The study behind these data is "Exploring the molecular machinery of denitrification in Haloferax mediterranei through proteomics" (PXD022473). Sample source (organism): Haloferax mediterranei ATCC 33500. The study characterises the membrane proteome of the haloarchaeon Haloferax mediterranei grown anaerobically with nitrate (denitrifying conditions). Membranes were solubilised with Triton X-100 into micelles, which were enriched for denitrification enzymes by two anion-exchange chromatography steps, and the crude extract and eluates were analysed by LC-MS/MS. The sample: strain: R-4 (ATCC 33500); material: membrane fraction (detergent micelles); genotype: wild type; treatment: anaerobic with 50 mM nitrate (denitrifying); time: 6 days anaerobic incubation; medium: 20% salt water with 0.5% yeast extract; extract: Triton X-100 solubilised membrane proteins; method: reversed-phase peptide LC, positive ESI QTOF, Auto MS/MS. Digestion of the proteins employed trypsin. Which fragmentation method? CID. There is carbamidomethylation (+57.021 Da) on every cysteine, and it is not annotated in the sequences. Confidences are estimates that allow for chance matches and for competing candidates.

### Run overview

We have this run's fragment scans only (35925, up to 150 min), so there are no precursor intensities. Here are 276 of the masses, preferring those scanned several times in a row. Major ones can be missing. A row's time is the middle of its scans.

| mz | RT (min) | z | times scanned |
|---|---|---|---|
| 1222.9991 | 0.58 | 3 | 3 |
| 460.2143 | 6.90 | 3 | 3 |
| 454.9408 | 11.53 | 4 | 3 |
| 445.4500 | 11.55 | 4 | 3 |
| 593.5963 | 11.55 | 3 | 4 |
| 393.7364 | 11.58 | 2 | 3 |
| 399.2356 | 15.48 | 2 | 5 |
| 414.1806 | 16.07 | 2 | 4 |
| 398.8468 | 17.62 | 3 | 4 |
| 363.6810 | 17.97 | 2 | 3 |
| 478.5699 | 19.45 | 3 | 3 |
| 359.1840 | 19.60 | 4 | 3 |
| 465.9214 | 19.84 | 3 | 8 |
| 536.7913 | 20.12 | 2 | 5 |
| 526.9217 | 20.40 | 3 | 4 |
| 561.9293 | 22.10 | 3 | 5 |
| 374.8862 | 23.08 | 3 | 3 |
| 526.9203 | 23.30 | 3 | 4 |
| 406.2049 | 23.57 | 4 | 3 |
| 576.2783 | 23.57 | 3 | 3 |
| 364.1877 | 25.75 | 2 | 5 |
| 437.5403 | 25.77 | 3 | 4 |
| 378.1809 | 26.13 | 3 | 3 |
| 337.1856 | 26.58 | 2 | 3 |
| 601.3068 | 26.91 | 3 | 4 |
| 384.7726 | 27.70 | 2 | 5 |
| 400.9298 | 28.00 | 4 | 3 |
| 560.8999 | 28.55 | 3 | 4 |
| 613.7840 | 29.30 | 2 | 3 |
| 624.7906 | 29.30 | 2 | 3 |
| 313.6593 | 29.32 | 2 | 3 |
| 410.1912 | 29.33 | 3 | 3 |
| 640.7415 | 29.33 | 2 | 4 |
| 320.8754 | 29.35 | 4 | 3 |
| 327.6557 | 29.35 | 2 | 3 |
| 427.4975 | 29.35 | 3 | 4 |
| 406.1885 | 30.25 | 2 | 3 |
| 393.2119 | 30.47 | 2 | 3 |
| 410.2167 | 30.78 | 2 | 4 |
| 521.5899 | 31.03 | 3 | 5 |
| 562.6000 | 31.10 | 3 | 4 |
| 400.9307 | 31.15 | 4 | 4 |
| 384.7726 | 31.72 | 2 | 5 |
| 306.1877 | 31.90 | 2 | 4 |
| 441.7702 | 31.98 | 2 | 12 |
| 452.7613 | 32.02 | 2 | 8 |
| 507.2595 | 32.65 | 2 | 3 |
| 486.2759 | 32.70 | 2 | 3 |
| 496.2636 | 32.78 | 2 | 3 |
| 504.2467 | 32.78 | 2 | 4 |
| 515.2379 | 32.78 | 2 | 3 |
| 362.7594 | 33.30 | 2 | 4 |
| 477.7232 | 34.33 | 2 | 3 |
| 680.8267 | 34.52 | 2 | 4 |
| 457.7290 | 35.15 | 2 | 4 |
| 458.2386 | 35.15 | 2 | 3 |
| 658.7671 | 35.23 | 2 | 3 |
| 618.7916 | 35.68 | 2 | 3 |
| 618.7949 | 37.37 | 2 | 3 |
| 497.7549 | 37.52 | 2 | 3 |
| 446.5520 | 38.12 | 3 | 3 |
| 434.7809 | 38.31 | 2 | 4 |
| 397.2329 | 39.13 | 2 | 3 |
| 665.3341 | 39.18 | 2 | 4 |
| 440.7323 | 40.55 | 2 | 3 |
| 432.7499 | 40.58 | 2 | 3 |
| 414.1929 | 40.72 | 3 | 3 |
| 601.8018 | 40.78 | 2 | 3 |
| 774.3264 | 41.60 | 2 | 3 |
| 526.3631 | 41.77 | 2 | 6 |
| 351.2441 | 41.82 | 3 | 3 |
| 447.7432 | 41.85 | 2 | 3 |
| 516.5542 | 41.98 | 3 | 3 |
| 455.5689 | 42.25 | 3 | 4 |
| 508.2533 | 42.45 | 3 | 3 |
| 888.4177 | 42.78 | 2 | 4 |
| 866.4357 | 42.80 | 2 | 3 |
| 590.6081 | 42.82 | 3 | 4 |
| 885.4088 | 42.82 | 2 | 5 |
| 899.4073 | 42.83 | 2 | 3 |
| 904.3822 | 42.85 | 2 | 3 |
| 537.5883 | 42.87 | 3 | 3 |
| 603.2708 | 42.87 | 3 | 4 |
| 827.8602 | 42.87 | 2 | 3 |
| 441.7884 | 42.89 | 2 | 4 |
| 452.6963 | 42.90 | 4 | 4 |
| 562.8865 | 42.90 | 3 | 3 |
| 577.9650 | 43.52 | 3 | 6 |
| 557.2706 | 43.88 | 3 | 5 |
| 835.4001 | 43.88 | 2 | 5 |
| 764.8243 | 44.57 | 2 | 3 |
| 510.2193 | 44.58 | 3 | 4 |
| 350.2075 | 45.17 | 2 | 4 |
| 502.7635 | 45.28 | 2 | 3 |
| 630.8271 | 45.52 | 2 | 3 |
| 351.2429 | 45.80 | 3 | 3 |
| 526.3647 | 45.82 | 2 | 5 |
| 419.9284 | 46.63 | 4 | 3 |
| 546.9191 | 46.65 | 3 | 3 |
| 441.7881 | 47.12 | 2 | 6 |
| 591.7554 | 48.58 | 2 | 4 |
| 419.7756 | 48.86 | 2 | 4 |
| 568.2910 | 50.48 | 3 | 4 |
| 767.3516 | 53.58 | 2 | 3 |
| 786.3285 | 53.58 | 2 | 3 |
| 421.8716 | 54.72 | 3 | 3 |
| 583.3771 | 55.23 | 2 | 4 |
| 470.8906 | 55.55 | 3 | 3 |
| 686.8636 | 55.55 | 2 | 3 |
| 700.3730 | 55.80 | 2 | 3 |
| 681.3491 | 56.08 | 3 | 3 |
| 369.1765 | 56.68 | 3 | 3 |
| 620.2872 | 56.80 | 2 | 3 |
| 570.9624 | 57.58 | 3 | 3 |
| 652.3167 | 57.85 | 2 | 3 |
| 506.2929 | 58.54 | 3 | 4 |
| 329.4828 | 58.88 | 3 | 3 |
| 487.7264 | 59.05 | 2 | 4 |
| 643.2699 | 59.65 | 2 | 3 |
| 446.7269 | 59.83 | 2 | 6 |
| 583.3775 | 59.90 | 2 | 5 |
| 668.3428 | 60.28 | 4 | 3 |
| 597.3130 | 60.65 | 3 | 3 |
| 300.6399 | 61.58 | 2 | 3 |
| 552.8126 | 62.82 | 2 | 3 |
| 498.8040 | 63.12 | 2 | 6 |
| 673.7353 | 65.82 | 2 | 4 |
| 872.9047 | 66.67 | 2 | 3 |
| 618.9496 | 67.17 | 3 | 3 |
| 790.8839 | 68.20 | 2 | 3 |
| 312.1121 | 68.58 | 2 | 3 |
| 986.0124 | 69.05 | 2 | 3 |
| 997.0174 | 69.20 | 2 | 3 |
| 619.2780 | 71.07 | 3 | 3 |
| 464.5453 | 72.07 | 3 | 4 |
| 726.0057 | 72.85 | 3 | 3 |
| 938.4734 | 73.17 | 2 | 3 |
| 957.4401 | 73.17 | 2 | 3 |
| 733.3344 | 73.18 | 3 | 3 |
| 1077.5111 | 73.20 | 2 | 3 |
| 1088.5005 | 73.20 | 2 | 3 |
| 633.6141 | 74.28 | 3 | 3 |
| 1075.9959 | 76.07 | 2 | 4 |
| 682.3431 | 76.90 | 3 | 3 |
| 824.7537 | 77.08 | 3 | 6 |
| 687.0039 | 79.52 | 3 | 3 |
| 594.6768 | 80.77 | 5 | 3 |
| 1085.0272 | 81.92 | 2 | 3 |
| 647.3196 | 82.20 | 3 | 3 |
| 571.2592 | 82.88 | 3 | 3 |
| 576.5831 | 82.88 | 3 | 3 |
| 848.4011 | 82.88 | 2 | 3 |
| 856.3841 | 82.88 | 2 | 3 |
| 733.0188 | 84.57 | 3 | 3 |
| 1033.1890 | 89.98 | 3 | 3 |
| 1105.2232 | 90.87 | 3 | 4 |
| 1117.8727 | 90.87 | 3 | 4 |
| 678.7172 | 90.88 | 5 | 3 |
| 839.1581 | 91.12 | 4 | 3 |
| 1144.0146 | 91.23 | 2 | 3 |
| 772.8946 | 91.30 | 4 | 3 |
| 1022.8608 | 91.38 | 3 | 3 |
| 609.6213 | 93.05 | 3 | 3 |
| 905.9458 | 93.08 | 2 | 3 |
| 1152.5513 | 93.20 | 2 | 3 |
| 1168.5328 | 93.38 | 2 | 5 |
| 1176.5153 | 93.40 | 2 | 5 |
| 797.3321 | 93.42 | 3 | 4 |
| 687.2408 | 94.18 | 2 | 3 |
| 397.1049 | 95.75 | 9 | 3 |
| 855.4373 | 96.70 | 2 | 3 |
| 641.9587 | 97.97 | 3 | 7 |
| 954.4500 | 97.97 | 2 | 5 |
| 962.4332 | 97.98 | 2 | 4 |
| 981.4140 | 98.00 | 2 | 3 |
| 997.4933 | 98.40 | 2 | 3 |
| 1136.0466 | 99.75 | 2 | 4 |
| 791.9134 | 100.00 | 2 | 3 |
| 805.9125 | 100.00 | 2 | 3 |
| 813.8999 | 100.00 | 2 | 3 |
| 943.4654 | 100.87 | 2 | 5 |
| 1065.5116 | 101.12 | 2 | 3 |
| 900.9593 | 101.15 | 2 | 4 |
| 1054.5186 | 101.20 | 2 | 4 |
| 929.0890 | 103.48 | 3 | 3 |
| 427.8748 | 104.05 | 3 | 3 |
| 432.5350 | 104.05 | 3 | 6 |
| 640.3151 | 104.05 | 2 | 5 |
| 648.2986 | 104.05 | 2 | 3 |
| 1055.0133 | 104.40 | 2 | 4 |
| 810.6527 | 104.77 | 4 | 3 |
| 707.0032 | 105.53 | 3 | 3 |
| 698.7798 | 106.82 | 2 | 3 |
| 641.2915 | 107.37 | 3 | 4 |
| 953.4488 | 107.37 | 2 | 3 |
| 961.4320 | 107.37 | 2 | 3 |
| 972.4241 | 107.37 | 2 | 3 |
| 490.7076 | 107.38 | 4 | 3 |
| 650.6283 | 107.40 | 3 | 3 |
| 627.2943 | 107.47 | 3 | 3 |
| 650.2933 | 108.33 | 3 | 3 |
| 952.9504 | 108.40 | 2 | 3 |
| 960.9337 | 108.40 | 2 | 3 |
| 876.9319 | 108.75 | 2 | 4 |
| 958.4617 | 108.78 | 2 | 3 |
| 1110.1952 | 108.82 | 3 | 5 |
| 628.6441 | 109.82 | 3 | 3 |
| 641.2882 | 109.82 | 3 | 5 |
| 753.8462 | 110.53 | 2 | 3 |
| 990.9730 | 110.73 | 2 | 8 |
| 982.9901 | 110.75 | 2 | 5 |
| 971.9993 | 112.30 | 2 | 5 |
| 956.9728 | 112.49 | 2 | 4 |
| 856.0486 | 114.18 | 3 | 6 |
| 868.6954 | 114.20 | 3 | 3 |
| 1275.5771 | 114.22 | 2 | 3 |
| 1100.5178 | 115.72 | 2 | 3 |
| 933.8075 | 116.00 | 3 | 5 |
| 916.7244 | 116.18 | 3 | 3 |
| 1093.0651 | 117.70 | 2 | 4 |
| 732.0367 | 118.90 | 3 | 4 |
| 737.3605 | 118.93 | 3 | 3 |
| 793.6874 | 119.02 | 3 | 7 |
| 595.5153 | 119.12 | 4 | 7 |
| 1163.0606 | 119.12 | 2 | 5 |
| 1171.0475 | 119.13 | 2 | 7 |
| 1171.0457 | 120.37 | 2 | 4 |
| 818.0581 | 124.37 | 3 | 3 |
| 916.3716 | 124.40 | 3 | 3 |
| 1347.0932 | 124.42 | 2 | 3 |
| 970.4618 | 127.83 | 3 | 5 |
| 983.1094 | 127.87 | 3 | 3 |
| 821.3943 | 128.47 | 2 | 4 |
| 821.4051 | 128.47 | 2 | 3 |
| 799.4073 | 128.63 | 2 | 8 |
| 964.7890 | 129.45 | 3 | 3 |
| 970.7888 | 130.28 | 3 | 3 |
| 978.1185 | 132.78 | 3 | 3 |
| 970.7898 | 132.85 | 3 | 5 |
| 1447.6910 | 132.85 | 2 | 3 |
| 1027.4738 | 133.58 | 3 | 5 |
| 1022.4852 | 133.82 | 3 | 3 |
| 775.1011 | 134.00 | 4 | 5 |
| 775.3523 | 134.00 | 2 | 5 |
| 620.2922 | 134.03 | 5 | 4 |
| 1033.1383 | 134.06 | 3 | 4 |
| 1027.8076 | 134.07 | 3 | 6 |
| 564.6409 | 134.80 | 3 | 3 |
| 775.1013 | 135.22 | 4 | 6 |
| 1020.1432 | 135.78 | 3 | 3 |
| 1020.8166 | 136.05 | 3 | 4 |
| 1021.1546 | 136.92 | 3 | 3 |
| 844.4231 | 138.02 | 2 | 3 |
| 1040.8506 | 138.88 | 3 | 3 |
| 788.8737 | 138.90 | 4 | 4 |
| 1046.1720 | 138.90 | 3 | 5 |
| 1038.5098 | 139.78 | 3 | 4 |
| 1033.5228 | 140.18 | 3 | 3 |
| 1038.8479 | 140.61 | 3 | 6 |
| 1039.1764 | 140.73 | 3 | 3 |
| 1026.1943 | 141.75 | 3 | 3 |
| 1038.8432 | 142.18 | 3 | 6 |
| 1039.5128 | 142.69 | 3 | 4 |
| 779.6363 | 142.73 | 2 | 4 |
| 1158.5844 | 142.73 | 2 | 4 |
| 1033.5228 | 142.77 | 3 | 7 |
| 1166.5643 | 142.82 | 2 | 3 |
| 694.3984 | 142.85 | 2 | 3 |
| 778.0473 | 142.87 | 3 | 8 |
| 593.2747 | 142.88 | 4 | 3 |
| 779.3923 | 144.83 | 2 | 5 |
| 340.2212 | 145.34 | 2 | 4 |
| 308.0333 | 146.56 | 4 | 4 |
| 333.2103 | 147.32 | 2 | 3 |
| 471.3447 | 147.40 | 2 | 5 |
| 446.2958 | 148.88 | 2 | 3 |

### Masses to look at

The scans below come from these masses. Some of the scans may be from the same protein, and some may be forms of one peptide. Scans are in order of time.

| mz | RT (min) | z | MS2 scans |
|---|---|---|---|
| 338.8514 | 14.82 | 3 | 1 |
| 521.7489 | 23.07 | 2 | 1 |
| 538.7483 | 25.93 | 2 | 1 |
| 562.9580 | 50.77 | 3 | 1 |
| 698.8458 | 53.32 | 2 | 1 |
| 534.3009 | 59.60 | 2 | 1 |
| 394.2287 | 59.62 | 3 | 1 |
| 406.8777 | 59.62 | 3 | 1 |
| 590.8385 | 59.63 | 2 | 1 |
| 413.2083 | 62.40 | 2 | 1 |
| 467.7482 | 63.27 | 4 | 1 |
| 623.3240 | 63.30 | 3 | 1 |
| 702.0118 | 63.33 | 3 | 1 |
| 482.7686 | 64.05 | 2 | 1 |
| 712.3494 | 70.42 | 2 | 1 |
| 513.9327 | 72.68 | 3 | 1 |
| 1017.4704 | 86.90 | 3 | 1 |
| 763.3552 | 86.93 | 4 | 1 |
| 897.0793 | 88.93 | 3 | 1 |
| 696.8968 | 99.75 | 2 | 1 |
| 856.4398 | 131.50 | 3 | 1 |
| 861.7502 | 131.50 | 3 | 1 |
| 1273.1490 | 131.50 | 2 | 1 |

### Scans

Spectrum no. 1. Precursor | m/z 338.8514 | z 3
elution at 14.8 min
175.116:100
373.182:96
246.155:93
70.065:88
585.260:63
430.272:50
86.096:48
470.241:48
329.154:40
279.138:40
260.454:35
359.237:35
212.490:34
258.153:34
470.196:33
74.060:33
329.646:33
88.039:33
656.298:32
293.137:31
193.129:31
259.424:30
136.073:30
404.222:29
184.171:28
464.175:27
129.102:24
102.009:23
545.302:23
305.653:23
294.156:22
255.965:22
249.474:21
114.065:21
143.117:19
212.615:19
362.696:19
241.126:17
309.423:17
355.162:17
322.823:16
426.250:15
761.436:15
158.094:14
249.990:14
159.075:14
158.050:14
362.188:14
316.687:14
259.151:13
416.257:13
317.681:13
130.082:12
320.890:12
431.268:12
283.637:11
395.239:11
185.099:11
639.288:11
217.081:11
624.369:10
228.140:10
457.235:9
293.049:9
Suggested sequence: TRDPDALAR (confident)
Source protein: 4-alpha-glucanotransferase (malQ, M0J7K4)
Fragment ions: 70.065 (Imm-P); 74.060 (a(1)); 86.096 (Imm-L/I); 88.039 (Imm-D); 158.094 (y(1)-17); 175.116 (y(1)); 241.126 (b(2)-17); 246.155 (y(2)); 258.153 (b(2)); 293.137 (b(5)(2+)); 359.237 (y(3)); 373.182 (b(3)); 430.272 (y(4)); 470.241 (b(4)); 545.302 (y(5)); 585.260 (b(5)); 656.298 (b(6))

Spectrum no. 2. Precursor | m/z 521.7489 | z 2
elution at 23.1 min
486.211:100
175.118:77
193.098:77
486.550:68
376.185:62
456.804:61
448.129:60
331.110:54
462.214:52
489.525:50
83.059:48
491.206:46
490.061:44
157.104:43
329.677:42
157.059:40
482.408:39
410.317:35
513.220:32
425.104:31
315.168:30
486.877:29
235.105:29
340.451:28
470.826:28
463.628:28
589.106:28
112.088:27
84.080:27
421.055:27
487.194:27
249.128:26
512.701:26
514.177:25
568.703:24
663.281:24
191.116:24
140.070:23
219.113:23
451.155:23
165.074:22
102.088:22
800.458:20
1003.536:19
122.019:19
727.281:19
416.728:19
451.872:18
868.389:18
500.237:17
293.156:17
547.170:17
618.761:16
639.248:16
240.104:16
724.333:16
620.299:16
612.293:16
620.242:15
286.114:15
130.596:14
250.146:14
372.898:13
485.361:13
Suggested sequence: unknown

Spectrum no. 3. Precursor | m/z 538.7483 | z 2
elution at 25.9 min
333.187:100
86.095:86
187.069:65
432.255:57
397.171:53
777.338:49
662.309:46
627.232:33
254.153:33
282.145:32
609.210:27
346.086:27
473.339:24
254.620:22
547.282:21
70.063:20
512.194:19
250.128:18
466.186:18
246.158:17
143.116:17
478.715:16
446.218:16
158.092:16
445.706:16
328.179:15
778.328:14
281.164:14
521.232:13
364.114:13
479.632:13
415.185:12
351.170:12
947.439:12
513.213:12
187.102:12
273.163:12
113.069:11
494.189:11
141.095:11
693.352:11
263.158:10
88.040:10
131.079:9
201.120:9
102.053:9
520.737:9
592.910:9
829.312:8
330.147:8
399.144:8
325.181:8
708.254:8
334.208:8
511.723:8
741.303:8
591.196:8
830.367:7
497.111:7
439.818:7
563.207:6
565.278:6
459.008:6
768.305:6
Suggested sequence: EGLDDDVSAR (confident)
Source protein: 4-alpha-glucanotransferase (malQ, M0J7K4)
Fragment ions: 86.095 (Imm-L/I); 88.040 (Imm-D); 158.092 (y(1)-17); 187.069 (b(2)); 246.158 (y(2)); 282.145 (b(3)-18); 333.187 (y(3)); 346.086 (int. DDD); 397.171 (b(4)-18); 415.185 (b(4)); 432.255 (y(4)); 445.706 (y(8)(2+)); 512.194 (b(5)-18); 547.282 (y(5)); 627.232 (b(6)-18); 662.309 (y(6)); 777.338 (y(7)); 947.439 (y(9))

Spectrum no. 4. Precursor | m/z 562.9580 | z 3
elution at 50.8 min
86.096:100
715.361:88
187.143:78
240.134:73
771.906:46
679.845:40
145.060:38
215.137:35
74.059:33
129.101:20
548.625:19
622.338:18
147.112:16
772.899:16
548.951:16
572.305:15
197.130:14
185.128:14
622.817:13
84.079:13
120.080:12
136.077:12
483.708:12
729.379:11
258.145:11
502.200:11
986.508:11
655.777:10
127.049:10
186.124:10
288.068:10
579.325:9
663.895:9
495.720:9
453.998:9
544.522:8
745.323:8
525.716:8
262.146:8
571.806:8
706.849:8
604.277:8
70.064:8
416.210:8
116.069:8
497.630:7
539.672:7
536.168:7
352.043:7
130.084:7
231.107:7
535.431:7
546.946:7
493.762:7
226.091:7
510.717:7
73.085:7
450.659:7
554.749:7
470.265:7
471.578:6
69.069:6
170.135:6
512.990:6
Suggested sequence: unassigned

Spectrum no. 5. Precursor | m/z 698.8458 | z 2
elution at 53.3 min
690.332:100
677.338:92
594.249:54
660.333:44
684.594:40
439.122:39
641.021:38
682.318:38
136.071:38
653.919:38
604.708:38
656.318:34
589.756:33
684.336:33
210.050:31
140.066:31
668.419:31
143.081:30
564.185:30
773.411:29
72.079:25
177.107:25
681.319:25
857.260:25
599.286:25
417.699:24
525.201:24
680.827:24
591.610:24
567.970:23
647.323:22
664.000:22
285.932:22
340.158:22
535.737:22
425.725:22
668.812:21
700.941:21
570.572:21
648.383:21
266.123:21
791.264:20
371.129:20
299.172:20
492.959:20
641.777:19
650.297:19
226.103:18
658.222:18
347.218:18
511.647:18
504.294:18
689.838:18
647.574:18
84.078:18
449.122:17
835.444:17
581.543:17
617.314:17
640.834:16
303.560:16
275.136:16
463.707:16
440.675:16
Suggested sequence: none found

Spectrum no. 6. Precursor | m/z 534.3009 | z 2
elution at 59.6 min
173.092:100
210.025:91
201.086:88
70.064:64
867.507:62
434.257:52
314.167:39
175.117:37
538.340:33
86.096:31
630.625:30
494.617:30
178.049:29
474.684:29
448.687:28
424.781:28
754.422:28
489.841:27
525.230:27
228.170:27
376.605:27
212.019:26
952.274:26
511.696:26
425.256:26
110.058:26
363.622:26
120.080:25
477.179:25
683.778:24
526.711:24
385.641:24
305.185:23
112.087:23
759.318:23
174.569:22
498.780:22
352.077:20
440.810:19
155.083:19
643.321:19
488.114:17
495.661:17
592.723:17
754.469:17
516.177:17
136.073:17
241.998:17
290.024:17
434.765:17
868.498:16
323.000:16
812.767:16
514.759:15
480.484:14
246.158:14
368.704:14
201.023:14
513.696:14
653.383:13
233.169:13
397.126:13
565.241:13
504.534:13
Suggested sequence: AELTDLHIR (probable)
Source protein: 4-alpha-glucanotransferase (malQ, M0J7K4)
Fragment ions: 86.096 (Imm-L/I); 112.087 (Imm-R-17); 173.092 (a(2)); 175.117 (y(1)); 201.086 (b(2)); 314.167 (b(3)); 368.704 (y(6)-18(2+)); 425.256 (y(3)); 434.257 (y(7)(2+)); 498.780 (y(8)(2+)); 538.340 (y(4)); 643.321 (b(6)); 653.383 (y(5)); 754.422 (y(6)); 867.507 (y(7))

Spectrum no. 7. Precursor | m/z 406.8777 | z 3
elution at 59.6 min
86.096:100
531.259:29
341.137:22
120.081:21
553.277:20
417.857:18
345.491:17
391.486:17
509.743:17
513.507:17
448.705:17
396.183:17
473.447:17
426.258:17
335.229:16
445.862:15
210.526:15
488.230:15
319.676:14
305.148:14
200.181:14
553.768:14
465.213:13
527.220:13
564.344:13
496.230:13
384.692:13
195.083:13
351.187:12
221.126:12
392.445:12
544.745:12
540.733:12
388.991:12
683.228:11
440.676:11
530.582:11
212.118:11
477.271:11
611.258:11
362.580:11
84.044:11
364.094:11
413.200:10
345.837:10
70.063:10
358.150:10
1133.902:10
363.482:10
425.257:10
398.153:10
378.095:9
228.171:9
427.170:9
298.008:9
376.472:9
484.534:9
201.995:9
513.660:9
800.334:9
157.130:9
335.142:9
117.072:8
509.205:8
Suggested sequence: no reliable match

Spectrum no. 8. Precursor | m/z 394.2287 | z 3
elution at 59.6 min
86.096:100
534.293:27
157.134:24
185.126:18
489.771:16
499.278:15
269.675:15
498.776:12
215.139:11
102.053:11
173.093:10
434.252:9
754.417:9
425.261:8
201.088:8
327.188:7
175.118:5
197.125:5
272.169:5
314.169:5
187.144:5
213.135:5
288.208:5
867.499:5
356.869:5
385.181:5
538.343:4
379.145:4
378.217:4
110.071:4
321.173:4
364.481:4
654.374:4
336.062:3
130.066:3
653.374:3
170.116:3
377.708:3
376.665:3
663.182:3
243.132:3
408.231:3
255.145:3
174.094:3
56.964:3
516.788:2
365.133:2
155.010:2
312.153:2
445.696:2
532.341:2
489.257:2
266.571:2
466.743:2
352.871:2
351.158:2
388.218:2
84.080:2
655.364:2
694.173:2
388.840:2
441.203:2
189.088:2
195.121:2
Compared with scan 6, the neutral mass is about 113.08 Da heavier. Recurring here: scan 6's y(1), y(3), y(4), y(5), y(6), y(7), y(7)(2+) and y(8)(2+). Moved by the same mass: that scan's b(2) to 314.169 (b(3) here).
Suggested sequence: LAELTDLHIR (confident)
Source protein: 4-alpha-glucanotransferase (malQ, M0J7K4)
Fragment ions: 86.096 (Imm-L/I); 102.053 (Imm-E); 110.071 (Imm-H); 157.134 (a(2)); 175.118 (y(1)); 185.126 (b(2)); 187.144 (int. LT-28); 197.125 (int. LT-18); 201.088 (int. AE); 213.135 (y(3)(2+)); 215.139 (int. LT); 243.132 (int. EL); 269.675 (y(4)(2+)); 314.169 (b(3)); 327.188 (y(5)(2+)); 377.708 (y(6)(2+)); 388.218 (parent-18(3+)); 408.231 (y(3)-17); 425.261 (y(3)); 434.252 (y(7)(2+)); 489.771 (y(8)-18(2+)); 498.776 (y(8)(2+)); 534.293 (y(9)(2+)); 538.343 (y(4)); 653.374 (y(5)); 754.417 (y(6)); 867.499 (y(7))

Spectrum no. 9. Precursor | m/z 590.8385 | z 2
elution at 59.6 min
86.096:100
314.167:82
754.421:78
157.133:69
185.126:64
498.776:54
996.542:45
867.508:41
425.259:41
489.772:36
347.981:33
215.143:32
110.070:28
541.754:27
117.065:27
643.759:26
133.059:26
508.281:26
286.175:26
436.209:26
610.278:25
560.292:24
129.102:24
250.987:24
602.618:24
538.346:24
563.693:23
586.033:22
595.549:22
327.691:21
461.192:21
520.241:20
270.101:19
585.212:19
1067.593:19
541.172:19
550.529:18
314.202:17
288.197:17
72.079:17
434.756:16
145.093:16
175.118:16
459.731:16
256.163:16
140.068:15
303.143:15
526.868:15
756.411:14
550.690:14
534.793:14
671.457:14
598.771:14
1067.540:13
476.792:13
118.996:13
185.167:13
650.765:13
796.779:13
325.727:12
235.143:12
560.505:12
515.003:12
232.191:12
Same neutral mass as scan 8, at another charge and at about the same time. Shared peaks include scan 8's b(2), b(3), y(1), y(3), y(4), y(6), y(7) and y(8)(2+).
Suggested sequence: LAELTDLHIR (confident)
Source protein: 4-alpha-glucanotransferase (malQ, M0J7K4)
Fragment ions: 86.096 (Imm-L/I); 110.070 (Imm-H); 157.133 (a(2)); 175.118 (y(1)); 185.126 (b(2)); 286.175 (a(3)); 314.167 (b(3)); 425.259 (y(3)); 489.772 (y(8)-18(2+)); 498.776 (y(8)(2+)); 538.346 (y(4)); 754.421 (y(6)); 756.411 (b(7)); 867.508 (y(7)); 996.542 (y(8)); 1067.593 (y(9))

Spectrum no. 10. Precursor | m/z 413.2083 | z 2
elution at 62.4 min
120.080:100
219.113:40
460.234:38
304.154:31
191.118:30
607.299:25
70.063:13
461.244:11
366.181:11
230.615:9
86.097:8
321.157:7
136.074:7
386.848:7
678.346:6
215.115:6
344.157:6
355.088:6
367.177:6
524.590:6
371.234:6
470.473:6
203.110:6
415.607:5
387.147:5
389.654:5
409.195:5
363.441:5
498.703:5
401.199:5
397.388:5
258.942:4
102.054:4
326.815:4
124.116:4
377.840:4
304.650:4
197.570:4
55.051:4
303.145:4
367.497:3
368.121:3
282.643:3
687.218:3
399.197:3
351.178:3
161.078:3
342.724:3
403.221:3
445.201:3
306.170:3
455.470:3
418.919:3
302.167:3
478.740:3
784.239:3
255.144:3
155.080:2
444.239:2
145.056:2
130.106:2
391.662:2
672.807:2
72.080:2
Suggested sequence: FAFPGMR (possible)
Source protein: 4-alpha-glucanotransferase (malQ, M0J7K4), if the peptide is right
Fragment ions: 70.063 (Imm-P); 120.080 (Imm-F); 155.080 (int. PG); 191.118 (a(2)); 219.113 (b(2)); 304.154 (y(5)(2+)); 366.181 (b(3)); 460.234 (y(4)); 607.299 (y(5)); 678.346 (y(6))

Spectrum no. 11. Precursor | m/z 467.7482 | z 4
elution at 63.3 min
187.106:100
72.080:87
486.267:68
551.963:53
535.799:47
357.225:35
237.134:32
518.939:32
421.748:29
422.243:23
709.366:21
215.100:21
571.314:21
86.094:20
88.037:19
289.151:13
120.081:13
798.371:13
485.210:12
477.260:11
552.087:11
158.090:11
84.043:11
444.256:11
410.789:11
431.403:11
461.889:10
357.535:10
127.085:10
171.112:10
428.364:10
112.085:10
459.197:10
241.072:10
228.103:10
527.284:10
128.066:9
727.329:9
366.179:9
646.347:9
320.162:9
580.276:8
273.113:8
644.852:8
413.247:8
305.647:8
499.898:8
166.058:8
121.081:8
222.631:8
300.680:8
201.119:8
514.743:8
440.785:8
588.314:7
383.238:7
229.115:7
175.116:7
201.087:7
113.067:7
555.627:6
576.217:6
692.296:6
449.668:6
Suggested sequence: DVVHEFAVEEIRPTAR (confident)
Source protein: Acyl-CoA dehydrogenase (caiA, I3R844)
Fragment ions: 72.080 (Imm-V); 86.094 (Imm-L/I); 112.085 (Imm-R-17); 120.081 (Imm-F); 158.090 (y(1)-17); 171.112 (int. AV); 175.116 (y(1)); 187.106 (a(2)); 215.100 (b(2)); 222.631 (y(4)(2+)); 229.115 (int. VE); 237.134 (int. VH); 300.680 (y(5)(2+)); 357.225 (y(6)(2+)); 357.535 (y(9)(3+)); 421.748 (y(7)(2+)); 444.256 (y(4)); 477.260 (y(8)-18(2+)); 485.210 (int. HEFA); 486.267 (y(8)(2+)); 518.939 (y(13)(3+)); 527.284 (y(9)-17(2+)); 535.799 (y(9)(2+)); 551.963 (y(14)(3+)); 571.314 (y(10)(2+)); 580.276 (b(5)); 644.852 (y(11)(2+)); 709.366 (y(12)(2+)); 727.329 (b(6)); 798.371 (b(7))

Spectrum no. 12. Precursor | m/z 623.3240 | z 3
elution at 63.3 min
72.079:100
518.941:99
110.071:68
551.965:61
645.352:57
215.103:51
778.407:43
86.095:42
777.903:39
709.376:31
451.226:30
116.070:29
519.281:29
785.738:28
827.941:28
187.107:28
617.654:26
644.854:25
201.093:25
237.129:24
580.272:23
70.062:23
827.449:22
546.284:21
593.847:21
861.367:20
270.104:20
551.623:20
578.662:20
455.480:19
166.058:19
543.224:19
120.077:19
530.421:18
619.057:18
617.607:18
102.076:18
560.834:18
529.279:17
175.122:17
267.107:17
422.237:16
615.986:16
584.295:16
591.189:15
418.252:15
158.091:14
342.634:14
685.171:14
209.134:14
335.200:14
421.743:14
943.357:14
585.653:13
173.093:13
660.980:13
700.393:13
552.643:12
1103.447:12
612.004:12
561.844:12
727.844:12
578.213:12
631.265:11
Same neutral mass as scan 11, in a different charge state and at about the same time. Shared peaks include scan 11's b(2), b(5), y(1), y(7)(2+), y(11)(2+), y(12)(2+), y(13)(3+) and y(14)(3+).
Suggested sequence: DVVHEFAVEEIRPTAR (probable)
Source protein: Acyl-CoA dehydrogenase (caiA, I3R844)
Fragment ions: 72.079 (Imm-V); 86.095 (Imm-L/I); 110.071 (Imm-H); 158.091 (y(1)-17); 175.122 (y(1)); 187.107 (a(2)); 215.103 (b(2)); 421.743 (y(7)(2+)); 451.226 (b(4)); 518.941 (y(13)(3+)); 551.965 (y(14)(3+)); 580.272 (b(5)); 617.654 (parent-17(3+)); 644.854 (y(11)(2+)); 709.376 (y(12)(2+)); 777.903 (y(13)(2+)); 778.407 (y(13)(2+) isotope); 827.449 (y(14)(2+))

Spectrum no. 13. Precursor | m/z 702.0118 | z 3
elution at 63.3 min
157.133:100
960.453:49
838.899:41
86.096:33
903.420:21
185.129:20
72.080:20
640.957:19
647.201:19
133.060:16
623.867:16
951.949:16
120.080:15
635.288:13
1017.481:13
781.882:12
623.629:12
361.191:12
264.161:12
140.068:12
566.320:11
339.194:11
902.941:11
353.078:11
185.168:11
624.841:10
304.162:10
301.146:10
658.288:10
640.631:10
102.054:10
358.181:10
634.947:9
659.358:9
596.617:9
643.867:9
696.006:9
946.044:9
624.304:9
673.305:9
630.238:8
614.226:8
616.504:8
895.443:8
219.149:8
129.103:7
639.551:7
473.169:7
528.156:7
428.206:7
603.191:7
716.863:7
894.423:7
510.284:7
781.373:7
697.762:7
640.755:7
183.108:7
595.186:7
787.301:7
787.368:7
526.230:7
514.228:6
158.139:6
Suggested sequence: ALDQDEDADIRDGIESTLK (likely)
Source protein: Protein GrpE (grpE, Q9HHC2), if the peptide is right
Fragment ions: 86.096 (Imm-L/I); 102.054 (Imm-E); 129.103 (y(1)-18); 157.133 (a(2)); 185.129 (b(2)); 428.206 (b(4)); 566.320 (y(10)(2+)); 640.631 (y(17)(3+)); 659.358 (y(12)(2+)); 696.006 (parent-18(3+)); 716.863 (y(13)(2+)); 787.301 (b(7)); 838.899 (y(15)(2+)); 894.423 (y(16)-17(2+)); 902.941 (y(16)(2+)); 951.949 (y(17)-17(2+)); 960.453 (y(17)(2+))

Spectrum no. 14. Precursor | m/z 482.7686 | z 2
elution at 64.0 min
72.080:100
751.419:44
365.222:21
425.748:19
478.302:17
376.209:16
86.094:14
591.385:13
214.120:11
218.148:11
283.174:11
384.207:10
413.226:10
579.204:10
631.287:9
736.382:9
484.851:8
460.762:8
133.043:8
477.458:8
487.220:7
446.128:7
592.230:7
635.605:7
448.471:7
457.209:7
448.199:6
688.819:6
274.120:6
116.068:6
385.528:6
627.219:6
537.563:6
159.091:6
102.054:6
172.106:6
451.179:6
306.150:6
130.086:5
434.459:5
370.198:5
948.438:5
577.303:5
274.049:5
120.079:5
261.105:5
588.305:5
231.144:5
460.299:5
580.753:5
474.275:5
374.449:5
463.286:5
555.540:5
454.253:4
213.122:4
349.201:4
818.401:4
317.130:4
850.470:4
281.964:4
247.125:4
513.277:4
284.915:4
Suggested sequence: GGVCILFAK (confident)
Source protein: Acyl-CoA dehydrogenase (caiA, I3R844)
Fragment ions: 72.080 (Imm-V); 86.094 (Imm-L/I); 120.079 (Imm-F); 130.086 (y(1)-17); 133.043 (Imm-C(cam)); 214.120 (b(3)); 218.148 (y(2)); 231.144 (y(4)-17(2+)); 274.120 (int. CI); 317.130 (int. GVC); 365.222 (y(3)); 376.209 (y(6)(2+)); 425.748 (y(7)(2+)); 454.253 (y(8)(2+)); 478.302 (y(4)); 591.385 (y(5)); 751.419 (y(6)); 850.470 (y(7))

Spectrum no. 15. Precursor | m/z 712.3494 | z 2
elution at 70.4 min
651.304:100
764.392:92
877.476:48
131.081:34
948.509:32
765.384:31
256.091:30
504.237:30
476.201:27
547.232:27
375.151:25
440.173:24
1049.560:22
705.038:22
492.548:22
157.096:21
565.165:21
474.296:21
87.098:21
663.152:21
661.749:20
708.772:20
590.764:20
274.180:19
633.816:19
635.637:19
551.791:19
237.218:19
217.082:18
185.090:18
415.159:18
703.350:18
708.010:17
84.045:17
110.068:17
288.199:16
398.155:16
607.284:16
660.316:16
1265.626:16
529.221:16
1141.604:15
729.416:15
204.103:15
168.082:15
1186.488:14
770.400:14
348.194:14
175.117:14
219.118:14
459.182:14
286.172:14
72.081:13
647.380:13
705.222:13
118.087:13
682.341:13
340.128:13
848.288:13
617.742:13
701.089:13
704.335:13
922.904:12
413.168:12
Suggested sequence: ASDTTALIFDDVR (probable)
Source protein: Acyl-CoA dehydrogenase (caiA, I3R844)
Fragment ions: 72.081 (Imm-V); 131.081 (a(2)); 175.117 (y(1)); 217.082 (int. DT); 256.091 (b(3)-18); 286.172 (int. TAL); 375.151 (b(4)); 476.201 (b(5)); 504.237 (y(4)); 529.221 (b(6)-18); 547.232 (b(6)); 651.304 (y(5)); 660.316 (b(7)); 703.350 (parent-18(2+)); 764.392 (y(6)); 877.476 (y(7)); 948.509 (y(8)); 1049.560 (y(9)); 1265.626 (y(11))

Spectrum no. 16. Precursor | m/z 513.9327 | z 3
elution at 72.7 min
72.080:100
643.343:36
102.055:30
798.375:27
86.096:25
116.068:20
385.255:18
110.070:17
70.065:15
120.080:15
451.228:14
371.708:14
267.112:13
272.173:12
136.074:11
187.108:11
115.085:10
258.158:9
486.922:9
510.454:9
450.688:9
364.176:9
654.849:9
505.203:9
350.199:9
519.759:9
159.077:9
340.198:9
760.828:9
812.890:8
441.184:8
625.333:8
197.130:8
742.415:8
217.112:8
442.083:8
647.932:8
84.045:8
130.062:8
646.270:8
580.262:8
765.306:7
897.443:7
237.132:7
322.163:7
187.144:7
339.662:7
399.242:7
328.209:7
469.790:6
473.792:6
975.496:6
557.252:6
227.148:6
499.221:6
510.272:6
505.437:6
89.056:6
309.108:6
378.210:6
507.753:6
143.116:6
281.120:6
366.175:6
Against scan 11, this peptide measures about 328.19 Da lighter. The peaks in common include scan 11's b(5) and b(7). Moved by the same mass, divided by the ion's charge: scan 11's y(4) to 116.068 (y(1) here), y(9)(2+) to 371.708 (y(6)(2+) here).
Suggested sequence: DVVHEFAVEEIRP (confident)
Source protein: Acyl-CoA dehydrogenase (caiA, I3R844)
Fragment ions: 70.065 (Imm-P); 72.080 (Imm-V); 84.045 (Imm-E-18); 86.096 (Imm-L/I); 102.055 (Imm-E); 110.070 (Imm-H); 116.068 (y(1)); 120.080 (Imm-F); 187.108 (a(2)); 217.112 (b(4)-18(2+)); 272.173 (y(2)); 364.176 (b(6)(2+)); 366.175 (int. VHE); 371.708 (y(6)(2+)); 385.255 (y(3)); 451.228 (b(4)); 580.262 (b(5)); 625.333 (y(5)-18); 643.343 (y(5)); 742.415 (y(6)); 798.375 (b(7)); 897.443 (b(8))

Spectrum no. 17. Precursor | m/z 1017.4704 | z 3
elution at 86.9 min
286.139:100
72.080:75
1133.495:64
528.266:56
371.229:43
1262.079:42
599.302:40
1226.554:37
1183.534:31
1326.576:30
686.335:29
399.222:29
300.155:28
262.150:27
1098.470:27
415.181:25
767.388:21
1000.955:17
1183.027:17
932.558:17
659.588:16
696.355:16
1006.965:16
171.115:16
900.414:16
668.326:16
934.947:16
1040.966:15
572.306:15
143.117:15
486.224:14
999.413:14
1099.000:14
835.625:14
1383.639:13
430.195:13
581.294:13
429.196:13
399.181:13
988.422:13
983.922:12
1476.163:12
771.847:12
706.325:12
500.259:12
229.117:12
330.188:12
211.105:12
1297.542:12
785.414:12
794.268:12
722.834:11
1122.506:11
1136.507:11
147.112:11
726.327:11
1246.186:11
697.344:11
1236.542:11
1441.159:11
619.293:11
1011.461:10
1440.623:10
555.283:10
Suggested sequence: VADLEASVADLETERDEAEETASDLESR (probable)
Source protein: Protein GrpE (grpE, Q9HHC2)
Fragment ions: 72.080 (Imm-V); 143.117 (a(2)); 171.115 (b(2)); 229.117 (int. DL); 262.150 (y(2)); 286.139 (b(3)); 300.155 (int. ADL); 371.229 (a(4)); 399.222 (b(4)); 429.196 (int. ADLE); 528.266 (b(5)); 581.294 (b(6)-18); 599.302 (b(6)); 619.293 (y(5)); 668.326 (b(7)-18); 686.335 (b(7)); 706.325 (y(6)); 767.388 (b(8)-18); 785.414 (b(8)); 983.922 (y(17)(2+)); 1011.461 (parent-18(3+)); 1133.495 (y(20)(2+)); 1136.507 (y(10)); 1183.027 (y(21)(2+)); 1183.534 (y(21)(2+) isotope); 1226.554 (y(22)(2+)); 1262.079 (y(23)(2+)); 1326.576 (y(24)(2+)); 1440.623 (y(26)(2+)); 1476.163 (y(27)(2+))

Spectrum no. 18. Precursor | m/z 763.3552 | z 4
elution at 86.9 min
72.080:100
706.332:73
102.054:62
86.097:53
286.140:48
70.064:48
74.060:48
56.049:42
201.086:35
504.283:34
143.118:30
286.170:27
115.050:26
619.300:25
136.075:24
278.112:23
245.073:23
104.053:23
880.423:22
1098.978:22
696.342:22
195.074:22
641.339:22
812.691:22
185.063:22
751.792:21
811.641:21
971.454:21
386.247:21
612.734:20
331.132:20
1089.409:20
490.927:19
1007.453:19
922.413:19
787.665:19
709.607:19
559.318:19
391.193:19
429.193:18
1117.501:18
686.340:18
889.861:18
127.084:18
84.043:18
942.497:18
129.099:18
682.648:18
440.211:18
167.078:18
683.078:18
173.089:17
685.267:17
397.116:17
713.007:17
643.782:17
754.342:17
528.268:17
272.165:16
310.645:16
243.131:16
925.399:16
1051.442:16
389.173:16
Same neutral mass as scan 17, in a different charge state and at about the same time. Shared peaks include scan 17's b(3), b(5), b(7), y(5) and y(6).
Suggested sequence: VADLEASVADLETERDEAEETASDLESR (probable)
Source protein: Protein GrpE (grpE, Q9HHC2)
Fragment ions: 72.080 (Imm-V); 74.060 (Imm-T); 84.043 (Imm-E-18); 86.097 (Imm-L/I); 102.054 (Imm-E); 143.118 (a(2)); 286.140 (b(3)); 391.193 (y(3)); 429.193 (int. ADLE); 504.283 (y(4)); 528.268 (b(5)); 619.300 (y(5)); 686.340 (b(7)); 706.332 (y(6)); 922.413 (y(25)(3+)); 971.454 (b(10)); 1007.453 (y(9))

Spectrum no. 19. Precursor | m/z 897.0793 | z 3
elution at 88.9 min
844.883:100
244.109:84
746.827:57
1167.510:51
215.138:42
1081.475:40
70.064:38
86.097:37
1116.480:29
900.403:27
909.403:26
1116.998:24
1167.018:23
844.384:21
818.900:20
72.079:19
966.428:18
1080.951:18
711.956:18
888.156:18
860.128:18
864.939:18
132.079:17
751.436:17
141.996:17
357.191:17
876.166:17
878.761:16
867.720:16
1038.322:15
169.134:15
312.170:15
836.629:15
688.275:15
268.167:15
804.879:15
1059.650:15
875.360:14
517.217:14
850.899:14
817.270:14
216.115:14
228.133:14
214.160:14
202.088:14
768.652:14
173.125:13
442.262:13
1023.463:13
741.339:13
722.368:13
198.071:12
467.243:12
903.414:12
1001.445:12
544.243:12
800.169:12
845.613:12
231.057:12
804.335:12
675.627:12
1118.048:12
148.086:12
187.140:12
Suggested sequence: GWLTADDLEPVPDFDDHAVEYER (probable)
Source protein: 4-alpha-glucanotransferase (malQ, M0J7K4)
Fragment ions: 70.064 (Imm-P); 72.079 (Imm-V); 86.097 (Imm-L/I); 216.115 (a(2)); 244.109 (b(2)); 357.191 (b(3)); 746.827 (y(12)(2+)); 844.883 (y(14)(2+)); 900.403 (y(15)-18(2+)); 903.414 (y(7)); 909.403 (y(15)(2+)); 1001.445 (b(9)); 1023.463 (y(17)(2+)); 1080.951 (y(18)(2+)); 1116.480 (y(19)(2+)); 1167.018 (y(20)(2+)); 1167.510 (y(20)(2+) isotope)

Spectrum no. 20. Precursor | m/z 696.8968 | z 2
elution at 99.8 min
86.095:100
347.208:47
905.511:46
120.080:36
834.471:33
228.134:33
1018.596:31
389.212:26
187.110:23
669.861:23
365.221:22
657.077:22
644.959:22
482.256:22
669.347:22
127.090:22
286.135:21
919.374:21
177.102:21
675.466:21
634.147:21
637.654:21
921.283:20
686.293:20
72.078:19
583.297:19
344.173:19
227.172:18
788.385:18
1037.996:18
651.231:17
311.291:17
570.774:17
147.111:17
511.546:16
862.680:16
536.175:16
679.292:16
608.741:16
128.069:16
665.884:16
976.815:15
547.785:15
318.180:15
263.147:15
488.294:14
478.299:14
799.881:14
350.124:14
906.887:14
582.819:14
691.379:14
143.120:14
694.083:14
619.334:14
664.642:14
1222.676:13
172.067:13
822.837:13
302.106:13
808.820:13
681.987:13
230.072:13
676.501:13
Suggested sequence: VAGFLADAGILAFK (confident)
Source protein: Thermosome subunit (E6P09_06720, A0A4P8P7U9)
Fragment ions: 72.078 (Imm-V); 86.095 (Imm-L/I); 120.080 (Imm-F); 143.120 (a(2)); 147.111 (y(1)); 228.134 (b(3)); 318.180 (int. GFL); 347.208 (y(3)-18); 365.221 (y(3)); 478.299 (y(4)); 488.294 (b(5)); 834.471 (y(8)); 905.511 (y(9)); 1018.596 (y(10)); 1222.676 (y(12))

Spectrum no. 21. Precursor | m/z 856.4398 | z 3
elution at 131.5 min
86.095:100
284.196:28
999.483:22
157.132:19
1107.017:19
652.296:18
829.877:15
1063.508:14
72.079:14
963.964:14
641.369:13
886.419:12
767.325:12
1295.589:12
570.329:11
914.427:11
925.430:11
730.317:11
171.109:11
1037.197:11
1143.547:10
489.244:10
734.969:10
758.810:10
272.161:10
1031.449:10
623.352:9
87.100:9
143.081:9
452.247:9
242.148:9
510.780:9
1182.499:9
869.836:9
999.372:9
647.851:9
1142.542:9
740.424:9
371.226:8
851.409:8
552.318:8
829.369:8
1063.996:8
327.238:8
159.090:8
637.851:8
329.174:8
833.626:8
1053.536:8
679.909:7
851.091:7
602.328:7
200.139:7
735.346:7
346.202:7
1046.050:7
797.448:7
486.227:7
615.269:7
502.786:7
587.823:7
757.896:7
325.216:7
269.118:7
Suggested sequence: IGIASQAVGLAQAALDDAIDYANER and a sodium ion in place of a proton (+21.982 Da), position not fixed by the fragments (probable)
Source protein: Acyl-CoA dehydrogenase (caiA, I3R844)
Fragment ions: 72.079 (Imm-V); 86.095 (Imm-L/I); 143.081 (int. AA); 171.109 (b(2)); 242.148 (int. GIA); 272.161 (int. IAS); 284.196 (b(3)); 489.244 (y(4)); 552.318 (b(6)-18); 570.329 (b(6)); 623.352 (b(7)-18); 641.369 (b(7)); 652.296 (y(5)); 740.424 (b(8)); 767.325 (y(6)); 797.448 (b(9)); 829.369 (y(15)(2+)); 829.877 (y(15)(2+) isotope); 914.427 (y(17)(2+)); 963.964 (y(18)(2+)); 999.483 (y(19)(2+)); 1063.508 (y(20)(2+)); 1107.017 (y(21)(2+)); 1142.542 (y(22)(2+))

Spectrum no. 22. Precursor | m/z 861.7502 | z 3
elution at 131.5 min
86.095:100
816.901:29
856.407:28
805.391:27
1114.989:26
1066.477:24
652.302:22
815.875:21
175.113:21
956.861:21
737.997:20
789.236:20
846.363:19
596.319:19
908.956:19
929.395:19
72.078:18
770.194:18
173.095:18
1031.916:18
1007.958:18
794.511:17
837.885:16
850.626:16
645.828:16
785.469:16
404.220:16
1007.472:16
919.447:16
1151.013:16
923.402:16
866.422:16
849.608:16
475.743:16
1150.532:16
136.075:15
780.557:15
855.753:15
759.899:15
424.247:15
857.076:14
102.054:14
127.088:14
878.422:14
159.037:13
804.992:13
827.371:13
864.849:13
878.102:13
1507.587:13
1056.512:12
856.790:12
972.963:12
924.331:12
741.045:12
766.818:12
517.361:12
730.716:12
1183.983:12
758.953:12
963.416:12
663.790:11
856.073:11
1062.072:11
Suggested sequence: IGIASQAVGLAQAALDDAIDYANER plus a calcium ion in place of two protons (+37.947 Da), site not determined (possible); else EDHYKINGEYVDEVM(+15.99)MAVRLR (unlikely)
More than one peptide fits the precursor and some of the fragments.
Source protein: Acyl-CoA dehydrogenase (caiA, I3R844), if the peptide is right
Fragment ions, taking the likeliest candidate: 72.078 (Imm-V); 86.095 (Imm-L/I); 102.054 (Imm-E); 136.075 (Imm-Y); 424.247 (b(5)-18); 652.302 (y(5)); 855.753 (parent-18(3+)); 856.073 (parent-17(3+)); 856.407 (parent-17(3+) isotope); 963.416 (y(18)-17(2+)); 1007.472 (y(19)(2+)); 1066.477 (y(9)); 1114.989 (y(21)(2+)); 1150.532 (y(22)(2+))

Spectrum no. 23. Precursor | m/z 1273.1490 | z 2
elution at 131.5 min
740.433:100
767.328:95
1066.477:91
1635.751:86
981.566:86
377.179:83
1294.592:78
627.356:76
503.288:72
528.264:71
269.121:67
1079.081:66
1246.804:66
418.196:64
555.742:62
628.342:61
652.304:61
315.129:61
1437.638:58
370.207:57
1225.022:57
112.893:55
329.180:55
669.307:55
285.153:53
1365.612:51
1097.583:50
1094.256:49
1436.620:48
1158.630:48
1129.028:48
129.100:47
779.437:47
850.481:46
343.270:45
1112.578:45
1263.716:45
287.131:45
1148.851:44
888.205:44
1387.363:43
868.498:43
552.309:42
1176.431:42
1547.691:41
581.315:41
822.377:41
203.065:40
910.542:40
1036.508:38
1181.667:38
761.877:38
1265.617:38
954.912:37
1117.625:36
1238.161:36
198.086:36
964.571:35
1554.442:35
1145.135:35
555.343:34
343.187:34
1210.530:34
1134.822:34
Relative to scan 21, this peptide measures about 22.01 Da lighter. The peaks in common include that scan's b(8), y(5) and y(6).
Suggested sequence: IGIASQAVGLAQAALDDAIDYANER (probable)
Source protein: Acyl-CoA dehydrogenase (caiA, I3R844)
Fragment ions: 287.131 (y(2)-17); 315.129 (int. ANE); 329.180 (int. GIAS); 370.207 (int. GLAQ); 552.309 (b(6)-18); 652.304 (y(5)); 740.433 (b(8)); 767.328 (y(6)); 779.437 (b(9)-18); 910.542 (b(10)); 981.566 (b(11)); 1066.477 (y(9)); 1294.592 (y(11)); 1365.612 (y(12)); 1547.691 (y(14)-17); 1635.751 (y(15))

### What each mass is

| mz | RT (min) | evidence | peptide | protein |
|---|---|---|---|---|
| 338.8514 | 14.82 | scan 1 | TRDPDALAR | malQ |
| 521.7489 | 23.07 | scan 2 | unknown | - |
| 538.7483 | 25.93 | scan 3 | EGLDDDVSAR | malQ |
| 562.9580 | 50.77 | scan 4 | unknown | - |
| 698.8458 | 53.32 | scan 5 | unknown | - |
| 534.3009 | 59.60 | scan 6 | AELTDLHIR | malQ |
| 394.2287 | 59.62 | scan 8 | LAELTDLHIR | malQ |
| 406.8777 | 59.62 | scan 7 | unknown | - |
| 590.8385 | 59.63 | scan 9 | LAELTDLHIR | malQ |
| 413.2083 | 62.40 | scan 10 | FAFPGMR (uncertain) | malQ, if the peptide is right |
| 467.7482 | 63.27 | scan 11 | DVVHEFAVEEIRPTAR | caiA |
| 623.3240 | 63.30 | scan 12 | DVVHEFAVEEIRPTAR | caiA |
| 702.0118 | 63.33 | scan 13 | ALDQDEDADIRDGIESTLK (uncertain) | grpE, if the peptide is right |
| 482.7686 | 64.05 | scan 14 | GGVCILFAK | caiA |
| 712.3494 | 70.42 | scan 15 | ASDTTALIFDDVR | caiA |
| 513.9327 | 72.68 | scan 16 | DVVHEFAVEEIRP | caiA |
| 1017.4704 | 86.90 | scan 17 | VADLEASVADLETERDEAEETASDLESR | grpE |
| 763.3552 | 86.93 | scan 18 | VADLEASVADLETERDEAEETASDLESR | grpE |
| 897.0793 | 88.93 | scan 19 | GWLTADDLEPVPDFDDHAVEYER | malQ |
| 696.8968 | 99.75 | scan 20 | VAGFLADAGILAFK | Thermosome subunit (A0A4P8P7U9) |
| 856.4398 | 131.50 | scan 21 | IGIASQAVGLAQAALDDAIDYANER with a sodium ion in place of a proton (+21.982 Da) (unlocalised) | caiA |
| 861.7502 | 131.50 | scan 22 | IGIASQAVGLAQAALDDAIDYANER with a calcium ion in place of two protons (+37.947 Da) (unlocalised) (only a guess) | caiA, if the peptide is right |
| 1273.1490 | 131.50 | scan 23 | IGIASQAVGLAQAALDDAIDYANER | caiA |

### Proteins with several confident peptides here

- Scans 1, 3, 6, 8, 9 and 19: 5 peptides of 4-alpha-glucanotransferase (malQ, M0J7K4). These scans cover residues 92-114, 179-187 and 485-504 of its 505 residues. Scan 10 may belong here too.
- Scans 11, 12, 14, 15, 16, 21 and 23: 5 peptides of Acyl-CoA dehydrogenase (caiA, I3R844). These scans cover residues 19-34, 167-175, 208-220 and 246-270 of its 381 residues. Scan 22 may belong here too.